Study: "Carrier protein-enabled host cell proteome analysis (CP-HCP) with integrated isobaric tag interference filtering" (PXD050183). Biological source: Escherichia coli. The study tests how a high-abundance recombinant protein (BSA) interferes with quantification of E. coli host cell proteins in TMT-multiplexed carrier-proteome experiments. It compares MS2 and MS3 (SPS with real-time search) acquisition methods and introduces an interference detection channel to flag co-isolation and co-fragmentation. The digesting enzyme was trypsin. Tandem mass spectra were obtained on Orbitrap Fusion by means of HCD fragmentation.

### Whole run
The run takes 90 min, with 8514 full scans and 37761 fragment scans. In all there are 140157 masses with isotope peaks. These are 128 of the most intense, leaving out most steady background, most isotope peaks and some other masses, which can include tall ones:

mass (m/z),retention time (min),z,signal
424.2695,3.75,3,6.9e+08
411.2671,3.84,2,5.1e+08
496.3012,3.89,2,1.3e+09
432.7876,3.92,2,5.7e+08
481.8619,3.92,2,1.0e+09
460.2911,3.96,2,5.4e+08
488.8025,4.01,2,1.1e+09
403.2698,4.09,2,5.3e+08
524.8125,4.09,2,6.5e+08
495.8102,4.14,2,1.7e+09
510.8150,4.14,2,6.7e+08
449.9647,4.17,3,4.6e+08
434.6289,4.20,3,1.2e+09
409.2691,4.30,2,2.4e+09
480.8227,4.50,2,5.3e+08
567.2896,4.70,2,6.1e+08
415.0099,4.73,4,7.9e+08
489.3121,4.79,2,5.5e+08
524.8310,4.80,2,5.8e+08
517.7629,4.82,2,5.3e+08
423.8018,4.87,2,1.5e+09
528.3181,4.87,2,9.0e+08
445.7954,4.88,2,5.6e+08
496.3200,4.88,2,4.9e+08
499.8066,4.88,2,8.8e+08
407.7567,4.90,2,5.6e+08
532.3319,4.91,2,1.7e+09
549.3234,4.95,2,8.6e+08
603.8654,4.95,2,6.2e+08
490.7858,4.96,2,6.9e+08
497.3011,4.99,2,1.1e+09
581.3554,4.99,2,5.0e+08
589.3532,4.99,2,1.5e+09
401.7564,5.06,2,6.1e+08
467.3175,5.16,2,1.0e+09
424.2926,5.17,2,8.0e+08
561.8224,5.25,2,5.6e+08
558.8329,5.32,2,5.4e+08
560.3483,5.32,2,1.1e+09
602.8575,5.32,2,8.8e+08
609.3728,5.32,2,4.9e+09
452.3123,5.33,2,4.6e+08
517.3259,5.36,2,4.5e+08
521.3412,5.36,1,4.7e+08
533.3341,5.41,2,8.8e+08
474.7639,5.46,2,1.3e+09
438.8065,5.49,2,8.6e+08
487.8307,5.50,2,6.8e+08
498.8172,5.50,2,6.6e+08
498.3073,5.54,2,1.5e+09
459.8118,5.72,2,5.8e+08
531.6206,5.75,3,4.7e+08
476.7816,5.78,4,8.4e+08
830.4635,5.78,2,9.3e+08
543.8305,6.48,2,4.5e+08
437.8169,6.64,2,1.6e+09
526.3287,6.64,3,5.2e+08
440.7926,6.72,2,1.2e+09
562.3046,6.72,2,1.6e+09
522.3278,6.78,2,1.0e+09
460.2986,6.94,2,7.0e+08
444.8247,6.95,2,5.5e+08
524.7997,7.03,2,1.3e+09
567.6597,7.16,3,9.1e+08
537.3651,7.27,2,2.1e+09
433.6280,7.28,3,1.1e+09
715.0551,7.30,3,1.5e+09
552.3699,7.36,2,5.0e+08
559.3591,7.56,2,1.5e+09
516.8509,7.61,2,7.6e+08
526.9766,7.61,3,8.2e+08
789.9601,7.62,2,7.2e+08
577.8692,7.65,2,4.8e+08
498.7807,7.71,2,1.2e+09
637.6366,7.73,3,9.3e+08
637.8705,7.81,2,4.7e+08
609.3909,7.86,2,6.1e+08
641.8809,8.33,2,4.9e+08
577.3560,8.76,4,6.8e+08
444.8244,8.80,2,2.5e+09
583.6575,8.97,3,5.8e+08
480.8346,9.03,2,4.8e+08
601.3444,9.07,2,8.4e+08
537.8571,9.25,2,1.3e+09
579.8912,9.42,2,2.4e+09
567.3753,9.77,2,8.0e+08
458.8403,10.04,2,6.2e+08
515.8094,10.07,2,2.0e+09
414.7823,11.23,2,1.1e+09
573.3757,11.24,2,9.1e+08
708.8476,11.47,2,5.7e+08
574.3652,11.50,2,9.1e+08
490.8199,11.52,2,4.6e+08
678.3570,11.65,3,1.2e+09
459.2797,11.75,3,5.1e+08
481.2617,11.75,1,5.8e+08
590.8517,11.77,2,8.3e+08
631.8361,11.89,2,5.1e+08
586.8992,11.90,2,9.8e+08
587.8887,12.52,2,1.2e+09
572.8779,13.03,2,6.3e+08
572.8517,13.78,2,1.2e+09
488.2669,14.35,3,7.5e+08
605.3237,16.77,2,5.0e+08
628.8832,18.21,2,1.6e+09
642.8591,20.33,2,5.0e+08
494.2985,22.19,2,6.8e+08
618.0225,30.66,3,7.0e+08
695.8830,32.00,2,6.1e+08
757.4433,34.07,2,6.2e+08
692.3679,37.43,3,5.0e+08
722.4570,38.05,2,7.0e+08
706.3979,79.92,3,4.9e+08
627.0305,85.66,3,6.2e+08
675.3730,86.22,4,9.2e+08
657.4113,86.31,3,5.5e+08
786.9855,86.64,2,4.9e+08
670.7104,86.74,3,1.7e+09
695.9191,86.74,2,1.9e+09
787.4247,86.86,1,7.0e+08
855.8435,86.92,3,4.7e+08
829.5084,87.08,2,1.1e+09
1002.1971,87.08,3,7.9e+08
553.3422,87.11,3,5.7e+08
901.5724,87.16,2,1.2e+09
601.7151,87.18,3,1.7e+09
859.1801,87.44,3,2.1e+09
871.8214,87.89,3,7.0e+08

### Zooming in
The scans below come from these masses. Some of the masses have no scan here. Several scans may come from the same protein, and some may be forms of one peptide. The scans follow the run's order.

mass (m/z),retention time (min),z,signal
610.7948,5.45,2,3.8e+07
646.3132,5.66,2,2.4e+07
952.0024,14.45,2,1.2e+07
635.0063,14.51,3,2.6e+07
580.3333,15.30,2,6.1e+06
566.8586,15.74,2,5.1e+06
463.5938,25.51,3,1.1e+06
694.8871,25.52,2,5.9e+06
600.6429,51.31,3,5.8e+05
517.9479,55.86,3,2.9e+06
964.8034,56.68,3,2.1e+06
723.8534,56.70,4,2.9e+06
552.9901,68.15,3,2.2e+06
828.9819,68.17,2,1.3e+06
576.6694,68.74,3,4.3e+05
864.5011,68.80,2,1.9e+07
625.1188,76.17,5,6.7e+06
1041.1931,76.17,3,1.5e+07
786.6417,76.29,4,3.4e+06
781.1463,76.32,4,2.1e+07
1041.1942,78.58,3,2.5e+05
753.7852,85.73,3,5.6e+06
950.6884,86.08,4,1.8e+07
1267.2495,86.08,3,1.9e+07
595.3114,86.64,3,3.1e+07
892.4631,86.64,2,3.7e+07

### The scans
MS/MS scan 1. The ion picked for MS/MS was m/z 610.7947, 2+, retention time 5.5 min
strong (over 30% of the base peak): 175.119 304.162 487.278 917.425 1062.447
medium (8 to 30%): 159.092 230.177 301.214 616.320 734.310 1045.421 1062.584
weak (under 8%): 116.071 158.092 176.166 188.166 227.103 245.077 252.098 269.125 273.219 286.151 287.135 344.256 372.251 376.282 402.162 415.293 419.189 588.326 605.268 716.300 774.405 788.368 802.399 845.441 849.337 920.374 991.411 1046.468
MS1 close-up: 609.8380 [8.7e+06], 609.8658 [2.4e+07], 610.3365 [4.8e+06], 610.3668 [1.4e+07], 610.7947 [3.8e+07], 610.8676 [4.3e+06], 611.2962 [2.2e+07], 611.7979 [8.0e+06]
Ion assignments: y1-NH3 = 158.09; immonium W = 159.09; y1 = 175.12; DE internal = 245.08; y2-H2O = 286.15; y2-NH3 = 287.14; y2 = 304.16; y3-NH3 = 402.16; y3 = 419.19; y4 = 605.27; b4 = 616.32; y5-H2O = 716.30; y5 = 734.31; b5 = 802.40; y6 = 849.34; b6 = 917.43; y7 = 920.37; b7 = 1046.47
Potential peptides:
1. (tmt)-AADEWDER, firm
From: Acidic protein MsyB (msyB, P25738)

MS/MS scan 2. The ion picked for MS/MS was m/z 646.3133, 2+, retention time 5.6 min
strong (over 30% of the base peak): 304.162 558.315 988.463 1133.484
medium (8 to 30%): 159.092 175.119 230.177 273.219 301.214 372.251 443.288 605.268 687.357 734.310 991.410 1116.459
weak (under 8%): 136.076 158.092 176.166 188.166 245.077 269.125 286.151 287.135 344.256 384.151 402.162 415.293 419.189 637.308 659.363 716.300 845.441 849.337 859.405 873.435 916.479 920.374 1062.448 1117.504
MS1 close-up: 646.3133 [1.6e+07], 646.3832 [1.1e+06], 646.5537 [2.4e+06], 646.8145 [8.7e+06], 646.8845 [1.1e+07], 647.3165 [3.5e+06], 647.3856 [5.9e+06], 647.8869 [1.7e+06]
Against scan 1, this peptide measures about 71.04 Da heavier. The peaks in common include that scan's y1, y2, y3, y4, y5, y6 and y7. Moved by the same mass: that scan's b4 to 687.36 (b5 here), b5 to 873.44 (b6 here), b6 to 988.46 (b7 here), b7 to 1117.50 (b8 here).
Ion assignments: y1-NH3 = 158.09; immonium W = 159.09; y1 = 175.12; DE internal = 245.08; y2-H2O = 286.15; y2-NH3 = 287.14; y2 = 304.16; y3-NH3 = 402.16; y3 = 419.19; b4 = 558.32; y4 = 605.27; parent-H2O++ = 637.31; b5 = 687.36; y5-H2O = 716.30; y5 = 734.31; a6 = 845.44; y6 = 849.34; b6 = 873.44; y7 = 920.37; b7 = 988.46; y8 = 991.41; b8 = 1117.50
Potential peptides:
1. (tmt)-AAADEWDER, firm
From: Acidic protein MsyB (msyB, P25738)

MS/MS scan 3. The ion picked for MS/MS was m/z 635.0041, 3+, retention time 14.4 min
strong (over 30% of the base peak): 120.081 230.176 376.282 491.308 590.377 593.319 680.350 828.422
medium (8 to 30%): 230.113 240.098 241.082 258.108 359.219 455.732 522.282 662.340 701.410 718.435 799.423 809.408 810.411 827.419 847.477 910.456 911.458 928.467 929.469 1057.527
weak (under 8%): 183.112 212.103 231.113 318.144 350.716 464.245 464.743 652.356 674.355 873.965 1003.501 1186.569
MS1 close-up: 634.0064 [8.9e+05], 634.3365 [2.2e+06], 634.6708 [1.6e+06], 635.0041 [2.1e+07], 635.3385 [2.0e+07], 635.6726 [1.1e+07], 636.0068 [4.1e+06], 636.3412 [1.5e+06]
Ion assignments: immonium F = 120.08; y4-H2O++ = 350.72; b1 = 359.22; y1 = 376.28; y2 = 491.31; b2 = 522.28; y3 = 590.38; b3 = 593.32; a4 = 652.36; b4-H2O = 662.34; b4 = 680.35; y4-NH3 = 701.41; y4 = 718.44; a5 = 799.42; b5-H2O = 809.41; b5 = 827.42; y5 = 847.48; b6-H2O = 910.46; b6 = 928.47
Potential peptides:
1. (tmt)-EYASFTQEQVDK(tmt), firm
From: Bifunctional aldehyde-alcohol dehydrogenase AdhE (adhE, P0A9Q8)

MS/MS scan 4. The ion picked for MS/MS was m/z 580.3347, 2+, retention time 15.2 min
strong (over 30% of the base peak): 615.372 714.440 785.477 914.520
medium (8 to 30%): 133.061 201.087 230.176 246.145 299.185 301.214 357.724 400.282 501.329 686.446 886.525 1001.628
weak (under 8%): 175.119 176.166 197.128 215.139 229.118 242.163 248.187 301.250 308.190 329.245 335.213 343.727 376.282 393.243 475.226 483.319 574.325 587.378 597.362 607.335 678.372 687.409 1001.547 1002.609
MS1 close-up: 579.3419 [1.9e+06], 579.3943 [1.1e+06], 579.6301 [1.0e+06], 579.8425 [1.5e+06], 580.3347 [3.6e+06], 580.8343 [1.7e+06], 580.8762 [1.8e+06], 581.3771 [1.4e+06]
Ion assignments: y1 = 133.06; AE internal = 201.09; y2-NH3 = 229.12; y2 = 246.15; b1 = 301.21; b2 = 400.28; b3-H2O = 483.32; b3 = 501.33; a4 = 587.38; b4-H2O = 597.36; b4 = 615.37; a5 = 686.45; b5 = 714.44; b6 = 785.48; a7 = 886.53; b7 = 914.52
Potential peptides:
1. (tmt)-AVTNVAELN, firm
From: Bifunctional aldehyde-alcohol dehydrogenase AdhE (adhE, P0A9Q8)

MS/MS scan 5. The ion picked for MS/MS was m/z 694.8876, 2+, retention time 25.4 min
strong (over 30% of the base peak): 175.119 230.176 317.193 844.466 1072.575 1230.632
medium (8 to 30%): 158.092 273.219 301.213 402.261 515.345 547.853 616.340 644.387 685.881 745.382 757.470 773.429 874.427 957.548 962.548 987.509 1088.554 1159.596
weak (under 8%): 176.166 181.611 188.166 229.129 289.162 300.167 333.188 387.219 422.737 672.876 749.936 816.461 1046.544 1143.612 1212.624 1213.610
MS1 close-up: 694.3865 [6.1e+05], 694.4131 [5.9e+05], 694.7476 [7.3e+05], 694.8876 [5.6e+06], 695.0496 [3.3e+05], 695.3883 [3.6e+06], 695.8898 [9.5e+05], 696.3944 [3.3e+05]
Ion assignments: y1-NH3 = 158.09; y1 = 175.12; y2-NH3 = 229.13; y3-NH3 = 300.17; b1 = 301.21; y3 = 317.19; b2 = 402.26; b3 = 515.35; y6 = 616.34; b4 = 644.39; parent-H2O++ = 685.88; y7 = 745.38; b5 = 773.43; b6 = 844.47; y8 = 874.43; b7 = 957.55; y9 = 987.51; b8 = 1072.58; y10 = 1088.55; b9 = 1143.61
Potential peptides:
1. (tmt)-ATLEEAIDAAR, firm
From: Acidic protein MsyB (msyB, P25738)

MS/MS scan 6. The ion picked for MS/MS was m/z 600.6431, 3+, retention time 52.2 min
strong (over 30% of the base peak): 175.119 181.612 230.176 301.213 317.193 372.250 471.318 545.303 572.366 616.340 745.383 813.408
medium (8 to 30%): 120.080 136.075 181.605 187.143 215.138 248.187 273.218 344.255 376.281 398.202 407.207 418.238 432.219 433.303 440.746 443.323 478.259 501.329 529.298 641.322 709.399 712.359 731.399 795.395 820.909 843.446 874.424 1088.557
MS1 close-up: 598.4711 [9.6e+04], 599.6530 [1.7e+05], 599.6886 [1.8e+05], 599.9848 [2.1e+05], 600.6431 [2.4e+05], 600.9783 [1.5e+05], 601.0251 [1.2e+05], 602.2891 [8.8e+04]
Compared with scan 5, this peptide measures about 411.15 Da heavier. Recurring here: that scan's y1, y3, y6, y7, y8 and y10. Shifted by that mass: scan 5's b1 to 712.36 (b4 here), b2 to 813.41 (b5 here).
Ion assignments: immonium Y = 136.08; y1 = 175.12; y3 = 317.19; y4 = 432.22; y5 = 545.30; y6 = 616.34; b4 = 712.36; y7 = 745.38; b5-H2O = 795.40; b5 = 813.41; y8 = 874.42; y10 = 1088.56
Potential peptides:
1. (tmt)-TM(ox)YATLEEAIDAAR, firm
From: Acidic protein MsyB (msyB, P25738)

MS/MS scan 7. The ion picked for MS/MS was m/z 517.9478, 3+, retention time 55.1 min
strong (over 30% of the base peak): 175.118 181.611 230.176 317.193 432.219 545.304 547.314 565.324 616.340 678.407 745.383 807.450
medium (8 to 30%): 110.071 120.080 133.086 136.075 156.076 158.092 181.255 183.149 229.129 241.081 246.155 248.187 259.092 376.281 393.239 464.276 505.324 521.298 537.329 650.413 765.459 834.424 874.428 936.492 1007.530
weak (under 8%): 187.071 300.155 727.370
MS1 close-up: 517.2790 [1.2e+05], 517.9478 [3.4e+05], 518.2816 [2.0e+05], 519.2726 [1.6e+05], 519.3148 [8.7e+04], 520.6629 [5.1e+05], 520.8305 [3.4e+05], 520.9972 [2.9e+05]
Relative to scan 5, this peptide measures about 163.06 Da heavier. Recurring here: scan 5's y1, y3, y6, y7 and y8. Moved by the same mass: scan 5's b1 to 464.28 (b2 here), b2 to 565.32 (b3 here), b3 to 678.41 (b4 here), b4 to 807.45 (b5 here), b5 to 936.49 (b6 here).
Ion assignments: immonium Y = 136.08; y1-NH3 = 158.09; y1 = 175.12; DA internal = 187.07; y2-NH3 = 229.13; EE-H2O internal = 241.08; y2 = 246.16; EE internal = 259.09; AID internal = 300.16; y3 = 317.19; b1 = 393.24; y4 = 432.22; b2 = 464.28; a3 = 537.33; y5 = 545.30; b3-H2O = 547.31; b3 = 565.32; y6 = 616.34; a4 = 650.41; b4 = 678.41; y7-H2O = 727.37; y7 = 745.38; b5 = 807.45; y8 = 874.43; b6 = 936.49; b7 = 1007.53
Potential peptides:
1. (tmt)-YATLEEAIDAAR, firm
From: Acidic protein MsyB (msyB, P25738)

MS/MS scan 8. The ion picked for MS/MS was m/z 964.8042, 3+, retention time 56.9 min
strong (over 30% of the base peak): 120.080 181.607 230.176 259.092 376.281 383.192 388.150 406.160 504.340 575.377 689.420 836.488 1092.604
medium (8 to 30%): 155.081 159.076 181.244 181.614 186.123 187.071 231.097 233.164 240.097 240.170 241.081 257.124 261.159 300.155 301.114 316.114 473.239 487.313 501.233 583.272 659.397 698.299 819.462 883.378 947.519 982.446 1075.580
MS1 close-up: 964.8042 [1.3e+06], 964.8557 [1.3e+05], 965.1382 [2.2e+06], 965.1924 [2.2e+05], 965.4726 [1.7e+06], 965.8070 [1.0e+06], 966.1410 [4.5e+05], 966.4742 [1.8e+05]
Ion assignments: immonium F = 120.08; PG internal = 155.08; AD-CO internal = 159.08; AD internal = 187.07; a2 = 231.10; FL-CO internal = 233.16; b2-H2O = 241.08; QQ internal = 257.12; b2 = 259.09; FL internal = 261.16; LAD internal = 300.16; ADN internal = 301.11; DAE internal = 316.11; y1 = 376.28; b3-H2O = 388.15; b3 = 406.16; y2-NH3 = 487.31; b4-H2O = 501.23; y2 = 504.34; y3 = 575.38; y4 = 689.42; y5-NH3 = 819.46; y5 = 836.49; y6-NH3 = 947.52; y7-NH3 = 1075.58; y7 = 1092.60
Potential peptides:
1. EEFLADNPGIDAEDANVQQFNAQK(tmt), good
From: Acidic protein MsyB (msyB, P25738)

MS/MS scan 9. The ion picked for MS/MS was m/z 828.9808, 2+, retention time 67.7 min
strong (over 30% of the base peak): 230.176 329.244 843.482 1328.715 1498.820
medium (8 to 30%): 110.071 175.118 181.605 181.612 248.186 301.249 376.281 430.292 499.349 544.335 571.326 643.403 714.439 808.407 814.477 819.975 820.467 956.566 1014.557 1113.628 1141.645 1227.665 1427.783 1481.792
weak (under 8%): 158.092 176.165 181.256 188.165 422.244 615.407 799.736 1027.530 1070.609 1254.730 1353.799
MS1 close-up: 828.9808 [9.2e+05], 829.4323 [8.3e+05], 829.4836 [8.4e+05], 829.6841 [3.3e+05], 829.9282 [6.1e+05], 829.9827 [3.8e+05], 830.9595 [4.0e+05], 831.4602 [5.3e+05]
Ion assignments: y1-NH3 = 158.09; y1 = 175.12; a1 = 301.25; b1 = 329.24; b2 = 430.29; b3 = 544.34; a4 = 615.41; b4 = 643.40; b5 = 714.44; y7 = 814.48; parent-H2O++ = 819.98; parent-NH3++ = 820.47; b6 = 843.48; b7 = 956.57; y9 = 1014.56; b8 = 1070.61; y10 = 1113.63; b9 = 1141.65; y11 = 1227.67; b10 = 1254.73; y12 = 1328.72; b11 = 1353.80
Potential peptides:
1. (tmt)-VTNVAELNALVER, firm
From: Bifunctional aldehyde-alcohol dehydrogenase AdhE (adhE, P0A9Q8)

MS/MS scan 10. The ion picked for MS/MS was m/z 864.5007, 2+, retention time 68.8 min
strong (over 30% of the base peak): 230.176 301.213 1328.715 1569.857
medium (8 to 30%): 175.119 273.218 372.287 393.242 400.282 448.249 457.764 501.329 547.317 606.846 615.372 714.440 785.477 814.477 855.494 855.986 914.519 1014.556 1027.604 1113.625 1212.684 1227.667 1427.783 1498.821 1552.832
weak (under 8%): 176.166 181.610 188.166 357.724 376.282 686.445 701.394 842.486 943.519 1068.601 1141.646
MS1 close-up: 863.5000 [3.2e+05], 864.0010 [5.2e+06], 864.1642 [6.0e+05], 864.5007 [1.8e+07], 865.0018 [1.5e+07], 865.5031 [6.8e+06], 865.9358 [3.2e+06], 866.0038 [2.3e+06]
Against scan 9, the neutral mass is about 71.04 Da heavier. Shared peaks include scan 9's y1, y7, y9, y10, y11 and y12. Moved by the same mass: scan 9's b1 to 400.28 (b2 here), b2 to 501.33 (b3 here), b3 to 615.37 (b4 here), b4 to 714.44 (b5 here), b5 to 785.48 (b6 here).
Ion assignments: y1 = 175.12; b1 = 301.21; a2 = 372.29; b2 = 400.28; b3 = 501.33; b4 = 615.37; a5 = 686.45; y6 = 701.39; b5 = 714.44; b6 = 785.48; y7 = 814.48; parent-H2O++ = 855.49; parent-NH3++ = 855.99; b7 = 914.52; y8 = 943.52; y9 = 1014.56; b8 = 1027.60; y10 = 1113.63; b9 = 1141.65; b10 = 1212.68; y11 = 1227.67; y12 = 1328.72; y13 = 1427.78
Potential peptides:
1. (tmt)-AVTNVAELNALVER, firm
From: Bifunctional aldehyde-alcohol dehydrogenase AdhE (adhE, P0A9Q8)

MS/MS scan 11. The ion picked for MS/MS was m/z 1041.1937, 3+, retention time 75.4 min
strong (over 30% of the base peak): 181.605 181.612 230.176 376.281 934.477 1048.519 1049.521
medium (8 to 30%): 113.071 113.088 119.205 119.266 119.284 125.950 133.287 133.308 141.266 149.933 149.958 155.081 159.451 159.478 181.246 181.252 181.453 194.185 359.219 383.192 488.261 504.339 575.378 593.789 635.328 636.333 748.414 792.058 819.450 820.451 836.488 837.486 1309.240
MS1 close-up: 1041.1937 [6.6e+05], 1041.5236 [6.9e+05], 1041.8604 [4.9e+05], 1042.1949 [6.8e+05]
Against scan 8, this peptide measures about 229.17 Da heavier. Recurring here: scan 8's y1, y2, y3 and y5. Shifted by that mass: that scan's b2 to 488.26, b3 to 635.33.
Ion assignments: b1 = 359.22; y1 = 376.28; b2 = 488.26; y2 = 504.34; y3 = 575.38; b3 = 635.33; b4 = 748.41; b5 = 819.45; y5 = 836.49; b6 = 934.48; b7 = 1048.52
Potential peptides:
1. (tmt)-EEFLADNPGIDAEDANVQQFNAQK(tmt), good
From: Acidic protein MsyB (msyB, P25738)

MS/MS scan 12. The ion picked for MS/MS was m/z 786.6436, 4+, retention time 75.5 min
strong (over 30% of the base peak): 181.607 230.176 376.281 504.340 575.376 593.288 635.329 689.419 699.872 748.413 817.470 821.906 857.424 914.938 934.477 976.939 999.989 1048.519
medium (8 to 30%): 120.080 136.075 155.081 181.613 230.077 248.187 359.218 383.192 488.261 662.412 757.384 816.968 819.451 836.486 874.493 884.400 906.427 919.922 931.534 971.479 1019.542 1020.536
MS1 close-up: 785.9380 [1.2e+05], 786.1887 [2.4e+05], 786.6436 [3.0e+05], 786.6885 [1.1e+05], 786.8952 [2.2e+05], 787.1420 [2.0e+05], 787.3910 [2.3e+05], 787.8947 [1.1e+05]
Relative to scan 11, the neutral mass is about 21.99 Da heavier. Recurring here: scan 11's b4, b5, b6, b7, y1, y2, y3 and y5.
Ion assignments: immonium F = 120.08; PG internal = 155.08; DN internal = 230.08; b1 = 359.22; y1 = 376.28; PGID internal = 383.19; b2 = 488.26; y2 = 504.34; y3 = 575.38; b3 = 635.33; y4 = 689.42; b4 = 748.41; y11++ = 757.38; b5 = 819.45; y12++ = 821.91; y5 = 836.49; y13++ = 857.42; y14-NH3++ = 906.43; y14++ = 914.94; b6 = 934.48; y15++ = 971.48; y16++ = 999.99; b7 = 1048.52
Potential peptides:
1. (tmt)-EEFLADNPGIDAEDANVQQFNAQK(tmt) plus a sodium ion in place of a proton (+21.982 Da), site not determined, good
From: Acidic protein MsyB (msyB, P25738)

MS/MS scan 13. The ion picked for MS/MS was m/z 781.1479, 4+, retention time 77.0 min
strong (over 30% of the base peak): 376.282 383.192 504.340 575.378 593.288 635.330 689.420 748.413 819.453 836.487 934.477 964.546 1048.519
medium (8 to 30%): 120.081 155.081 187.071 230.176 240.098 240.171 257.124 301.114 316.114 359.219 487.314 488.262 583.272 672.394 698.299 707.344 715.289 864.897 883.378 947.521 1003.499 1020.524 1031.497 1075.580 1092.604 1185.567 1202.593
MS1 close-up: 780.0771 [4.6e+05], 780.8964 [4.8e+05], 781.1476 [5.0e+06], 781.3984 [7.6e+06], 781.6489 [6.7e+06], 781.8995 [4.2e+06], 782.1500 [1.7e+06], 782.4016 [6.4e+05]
Same neutral mass as scan 11, in a different charge state, but 2 min later. The peaks in common include scan 11's b4, b5, b6, b7, y1, y2, y3 and y5.
Ion assignments: immonium F = 120.08; PG internal = 155.08; AD internal = 187.07; QQ internal = 257.12; ADN internal = 301.11; DAE internal = 316.11; b1 = 359.22; y1 = 376.28; y2-NH3 = 487.31; b2 = 488.26; y2 = 504.34; y3 = 575.38; b3 = 635.33; y4-NH3 = 672.39; y4 = 689.42; b4 = 748.41; b5 = 819.45; y5 = 836.49; b6 = 934.48; y6-NH3 = 947.52; y6 = 964.55; a7 = 1020.52; b7-NH3 = 1031.50; b7 = 1048.52; y7-NH3 = 1075.58; y7 = 1092.60; b9-NH3 = 1185.57; b9 = 1202.59
Potential peptides:
1. (tmt)-EEFLADNPGIDAEDANVQQFNAQK(tmt), firm
From: Acidic protein MsyB (msyB, P25738)

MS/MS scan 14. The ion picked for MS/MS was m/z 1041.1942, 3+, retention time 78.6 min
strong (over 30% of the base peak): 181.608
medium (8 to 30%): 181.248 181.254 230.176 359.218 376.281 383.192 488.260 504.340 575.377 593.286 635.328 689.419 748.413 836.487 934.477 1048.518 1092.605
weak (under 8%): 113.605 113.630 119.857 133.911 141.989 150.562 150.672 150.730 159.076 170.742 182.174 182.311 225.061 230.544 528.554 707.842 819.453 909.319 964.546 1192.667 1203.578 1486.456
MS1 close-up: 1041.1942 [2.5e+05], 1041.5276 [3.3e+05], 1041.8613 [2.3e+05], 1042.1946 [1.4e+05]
The same precursor as scan 11, but 3 min later. Recurring here: that scan's b4, b5, b6, b7, y1, y2, y3 and y5.
Ion assignments: b1 = 359.22; y1 = 376.28; PGID internal = 383.19; b2 = 488.26; y2 = 504.34; y3 = 575.38; b3 = 635.33; y4 = 689.42; b4 = 748.41; b5 = 819.45; y5 = 836.49; b6 = 934.48; y6 = 964.55; b7 = 1048.52; y7 = 1092.61
Potential peptides:
1. (tmt)-EEFLADNPGIDAEDANVQQFNAQK(tmt), firm
From: Acidic protein MsyB (msyB, P25738)

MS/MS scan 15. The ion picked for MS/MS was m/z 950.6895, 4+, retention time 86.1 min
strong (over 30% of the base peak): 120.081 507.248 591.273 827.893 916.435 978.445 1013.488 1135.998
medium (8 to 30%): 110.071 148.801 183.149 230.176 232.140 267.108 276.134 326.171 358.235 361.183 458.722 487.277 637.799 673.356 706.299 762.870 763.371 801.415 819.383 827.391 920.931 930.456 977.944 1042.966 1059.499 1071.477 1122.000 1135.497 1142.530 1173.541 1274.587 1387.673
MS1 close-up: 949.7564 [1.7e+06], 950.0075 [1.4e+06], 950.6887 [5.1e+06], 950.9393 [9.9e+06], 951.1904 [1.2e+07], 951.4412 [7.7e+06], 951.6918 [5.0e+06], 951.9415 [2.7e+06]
Ion assignments: immonium H = 110.07; immonium F = 120.08; y2 = 232.14; HE internal = 267.11; FQ internal = 276.13; PLD internal = 326.17; b1 = 358.24; y3 = 361.18; y8++ = 458.72; b2 = 487.28; y9++ = 507.25; y5 = 591.27; b3 = 673.36; y6 = 706.30; b10++ = 762.87; b10++ isotope = 763.37; b4 = 801.42; y7 = 819.38; b11++ = 827.39; b11++ isotope = 827.89; y8 = 916.44; b5 = 930.46; b13++ = 977.94; b13++ isotope = 978.45; y9 = 1013.49; b6 = 1059.50; b16++ = 1135.50; b16++ isotope = 1136.00; y10 = 1142.53; b7 = 1173.54; b8 = 1274.59; b9 = 1387.67
Potential peptides:
1. (tmt)-QEWQEENTLHEWDEGEFQLEPPLDTEEGR, firm
From: Acidic protein MsyB (msyB, P25738)

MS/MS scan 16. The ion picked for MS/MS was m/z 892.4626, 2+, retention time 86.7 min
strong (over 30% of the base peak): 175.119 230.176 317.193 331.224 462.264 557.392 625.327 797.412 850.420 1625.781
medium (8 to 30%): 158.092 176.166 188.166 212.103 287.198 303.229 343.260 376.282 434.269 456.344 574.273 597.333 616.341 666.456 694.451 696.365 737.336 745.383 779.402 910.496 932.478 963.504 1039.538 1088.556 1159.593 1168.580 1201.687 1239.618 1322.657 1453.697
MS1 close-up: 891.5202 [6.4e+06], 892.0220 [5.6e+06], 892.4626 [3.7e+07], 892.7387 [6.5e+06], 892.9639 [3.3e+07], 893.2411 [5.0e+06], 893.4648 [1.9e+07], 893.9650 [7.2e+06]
Compared with scan 6, the neutral mass is about 16.00 Da lighter. Shared peaks include scan 6's y1, y3, y6, y7 and y10. Shifted by that mass: that scan's b4 to 696.37, b5 to 797.41.
Ion assignments: y1-NH3 = 158.09; y1 = 175.12; y3 = 317.19; b1 = 331.22; a2 = 434.27; b2 = 462.26; a3 = 597.33; y6 = 616.34; b3 = 625.33; b4 = 696.37; y7 = 745.38; b5-H2O = 779.40; b5 = 797.41; b6 = 910.50; b7 = 1039.54; y10 = 1088.56; y11 = 1159.59; b8 = 1168.58; b9 = 1239.62; y12 = 1322.66; y13 = 1453.70
Potential peptides:
1. (tmt)-TMYATLEEAIDAAR, firm
From: Acidic protein MsyB (msyB, P25738)

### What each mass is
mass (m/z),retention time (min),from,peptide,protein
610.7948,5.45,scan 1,(tmt)-AADEWDER,msyB
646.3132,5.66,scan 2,(tmt)-AAADEWDER,msyB
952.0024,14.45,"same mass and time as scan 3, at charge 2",(tmt)-EYASFTQEQVDK(tmt),adhE
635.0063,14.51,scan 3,(tmt)-EYASFTQEQVDK(tmt),adhE
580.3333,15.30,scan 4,(tmt)-AVTNVAELN,adhE
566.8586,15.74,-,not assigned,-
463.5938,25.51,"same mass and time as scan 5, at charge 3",(tmt)-ATLEEAIDAAR,msyB
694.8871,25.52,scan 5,(tmt)-ATLEEAIDAAR,msyB
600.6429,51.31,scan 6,(tmt)-TM(ox)YATLEEAIDAAR,msyB
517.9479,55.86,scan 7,(tmt)-YATLEEAIDAAR,msyB
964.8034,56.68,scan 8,EEFLADNPGIDAEDANVQQFNAQK(tmt),msyB
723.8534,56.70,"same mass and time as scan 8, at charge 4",EEFLADNPGIDAEDANVQQFNAQK(tmt),msyB
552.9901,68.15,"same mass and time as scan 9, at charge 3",(tmt)-VTNVAELNALVER,adhE
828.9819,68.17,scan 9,(tmt)-VTNVAELNALVER,adhE
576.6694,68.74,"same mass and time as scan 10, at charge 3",(tmt)-AVTNVAELNALVER,adhE
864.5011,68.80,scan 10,(tmt)-AVTNVAELNALVER,adhE
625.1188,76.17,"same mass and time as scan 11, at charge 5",(tmt)-EEFLADNPGIDAEDANVQQFNAQK(tmt),msyB
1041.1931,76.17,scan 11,(tmt)-EEFLADNPGIDAEDANVQQFNAQK(tmt),msyB
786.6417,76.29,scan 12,(tmt)-EEFLADNPGIDAEDANVQQFNAQK(tmt) + a sodium ion in place of a proton (+21.982 Da) (site open),msyB
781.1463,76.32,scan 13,(tmt)-EEFLADNPGIDAEDANVQQFNAQK(tmt),msyB
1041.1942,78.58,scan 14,(tmt)-EEFLADNPGIDAEDANVQQFNAQK(tmt),msyB
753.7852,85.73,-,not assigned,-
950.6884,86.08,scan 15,(tmt)-QEWQEENTLHEWDEGEFQLEPPLDTEEGR,msyB
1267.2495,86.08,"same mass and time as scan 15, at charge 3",(tmt)-QEWQEENTLHEWDEGEFQLEPPLDTEEGR,msyB
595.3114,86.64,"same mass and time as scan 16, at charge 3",(tmt)-TMYATLEEAIDAAR,msyB
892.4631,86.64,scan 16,(tmt)-TMYATLEEAIDAAR,msyB

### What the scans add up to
- Scans 1, 2, 5, 6, 7, 8, 11, 12, 13, 14, 15 and 16: 7 peptides of Acidic protein MsyB (msyB, P25738). These scans cover residues 2-39 and 87-124 of its 124 residues.
- Scans 3, 4, 9 and 10: 4 peptides of Bifunctional aldehyde-alcohol dehydrogenase AdhE (adhE, P0A9Q8). These scans cover residues 2-15 and 22-33 of its 891 residues.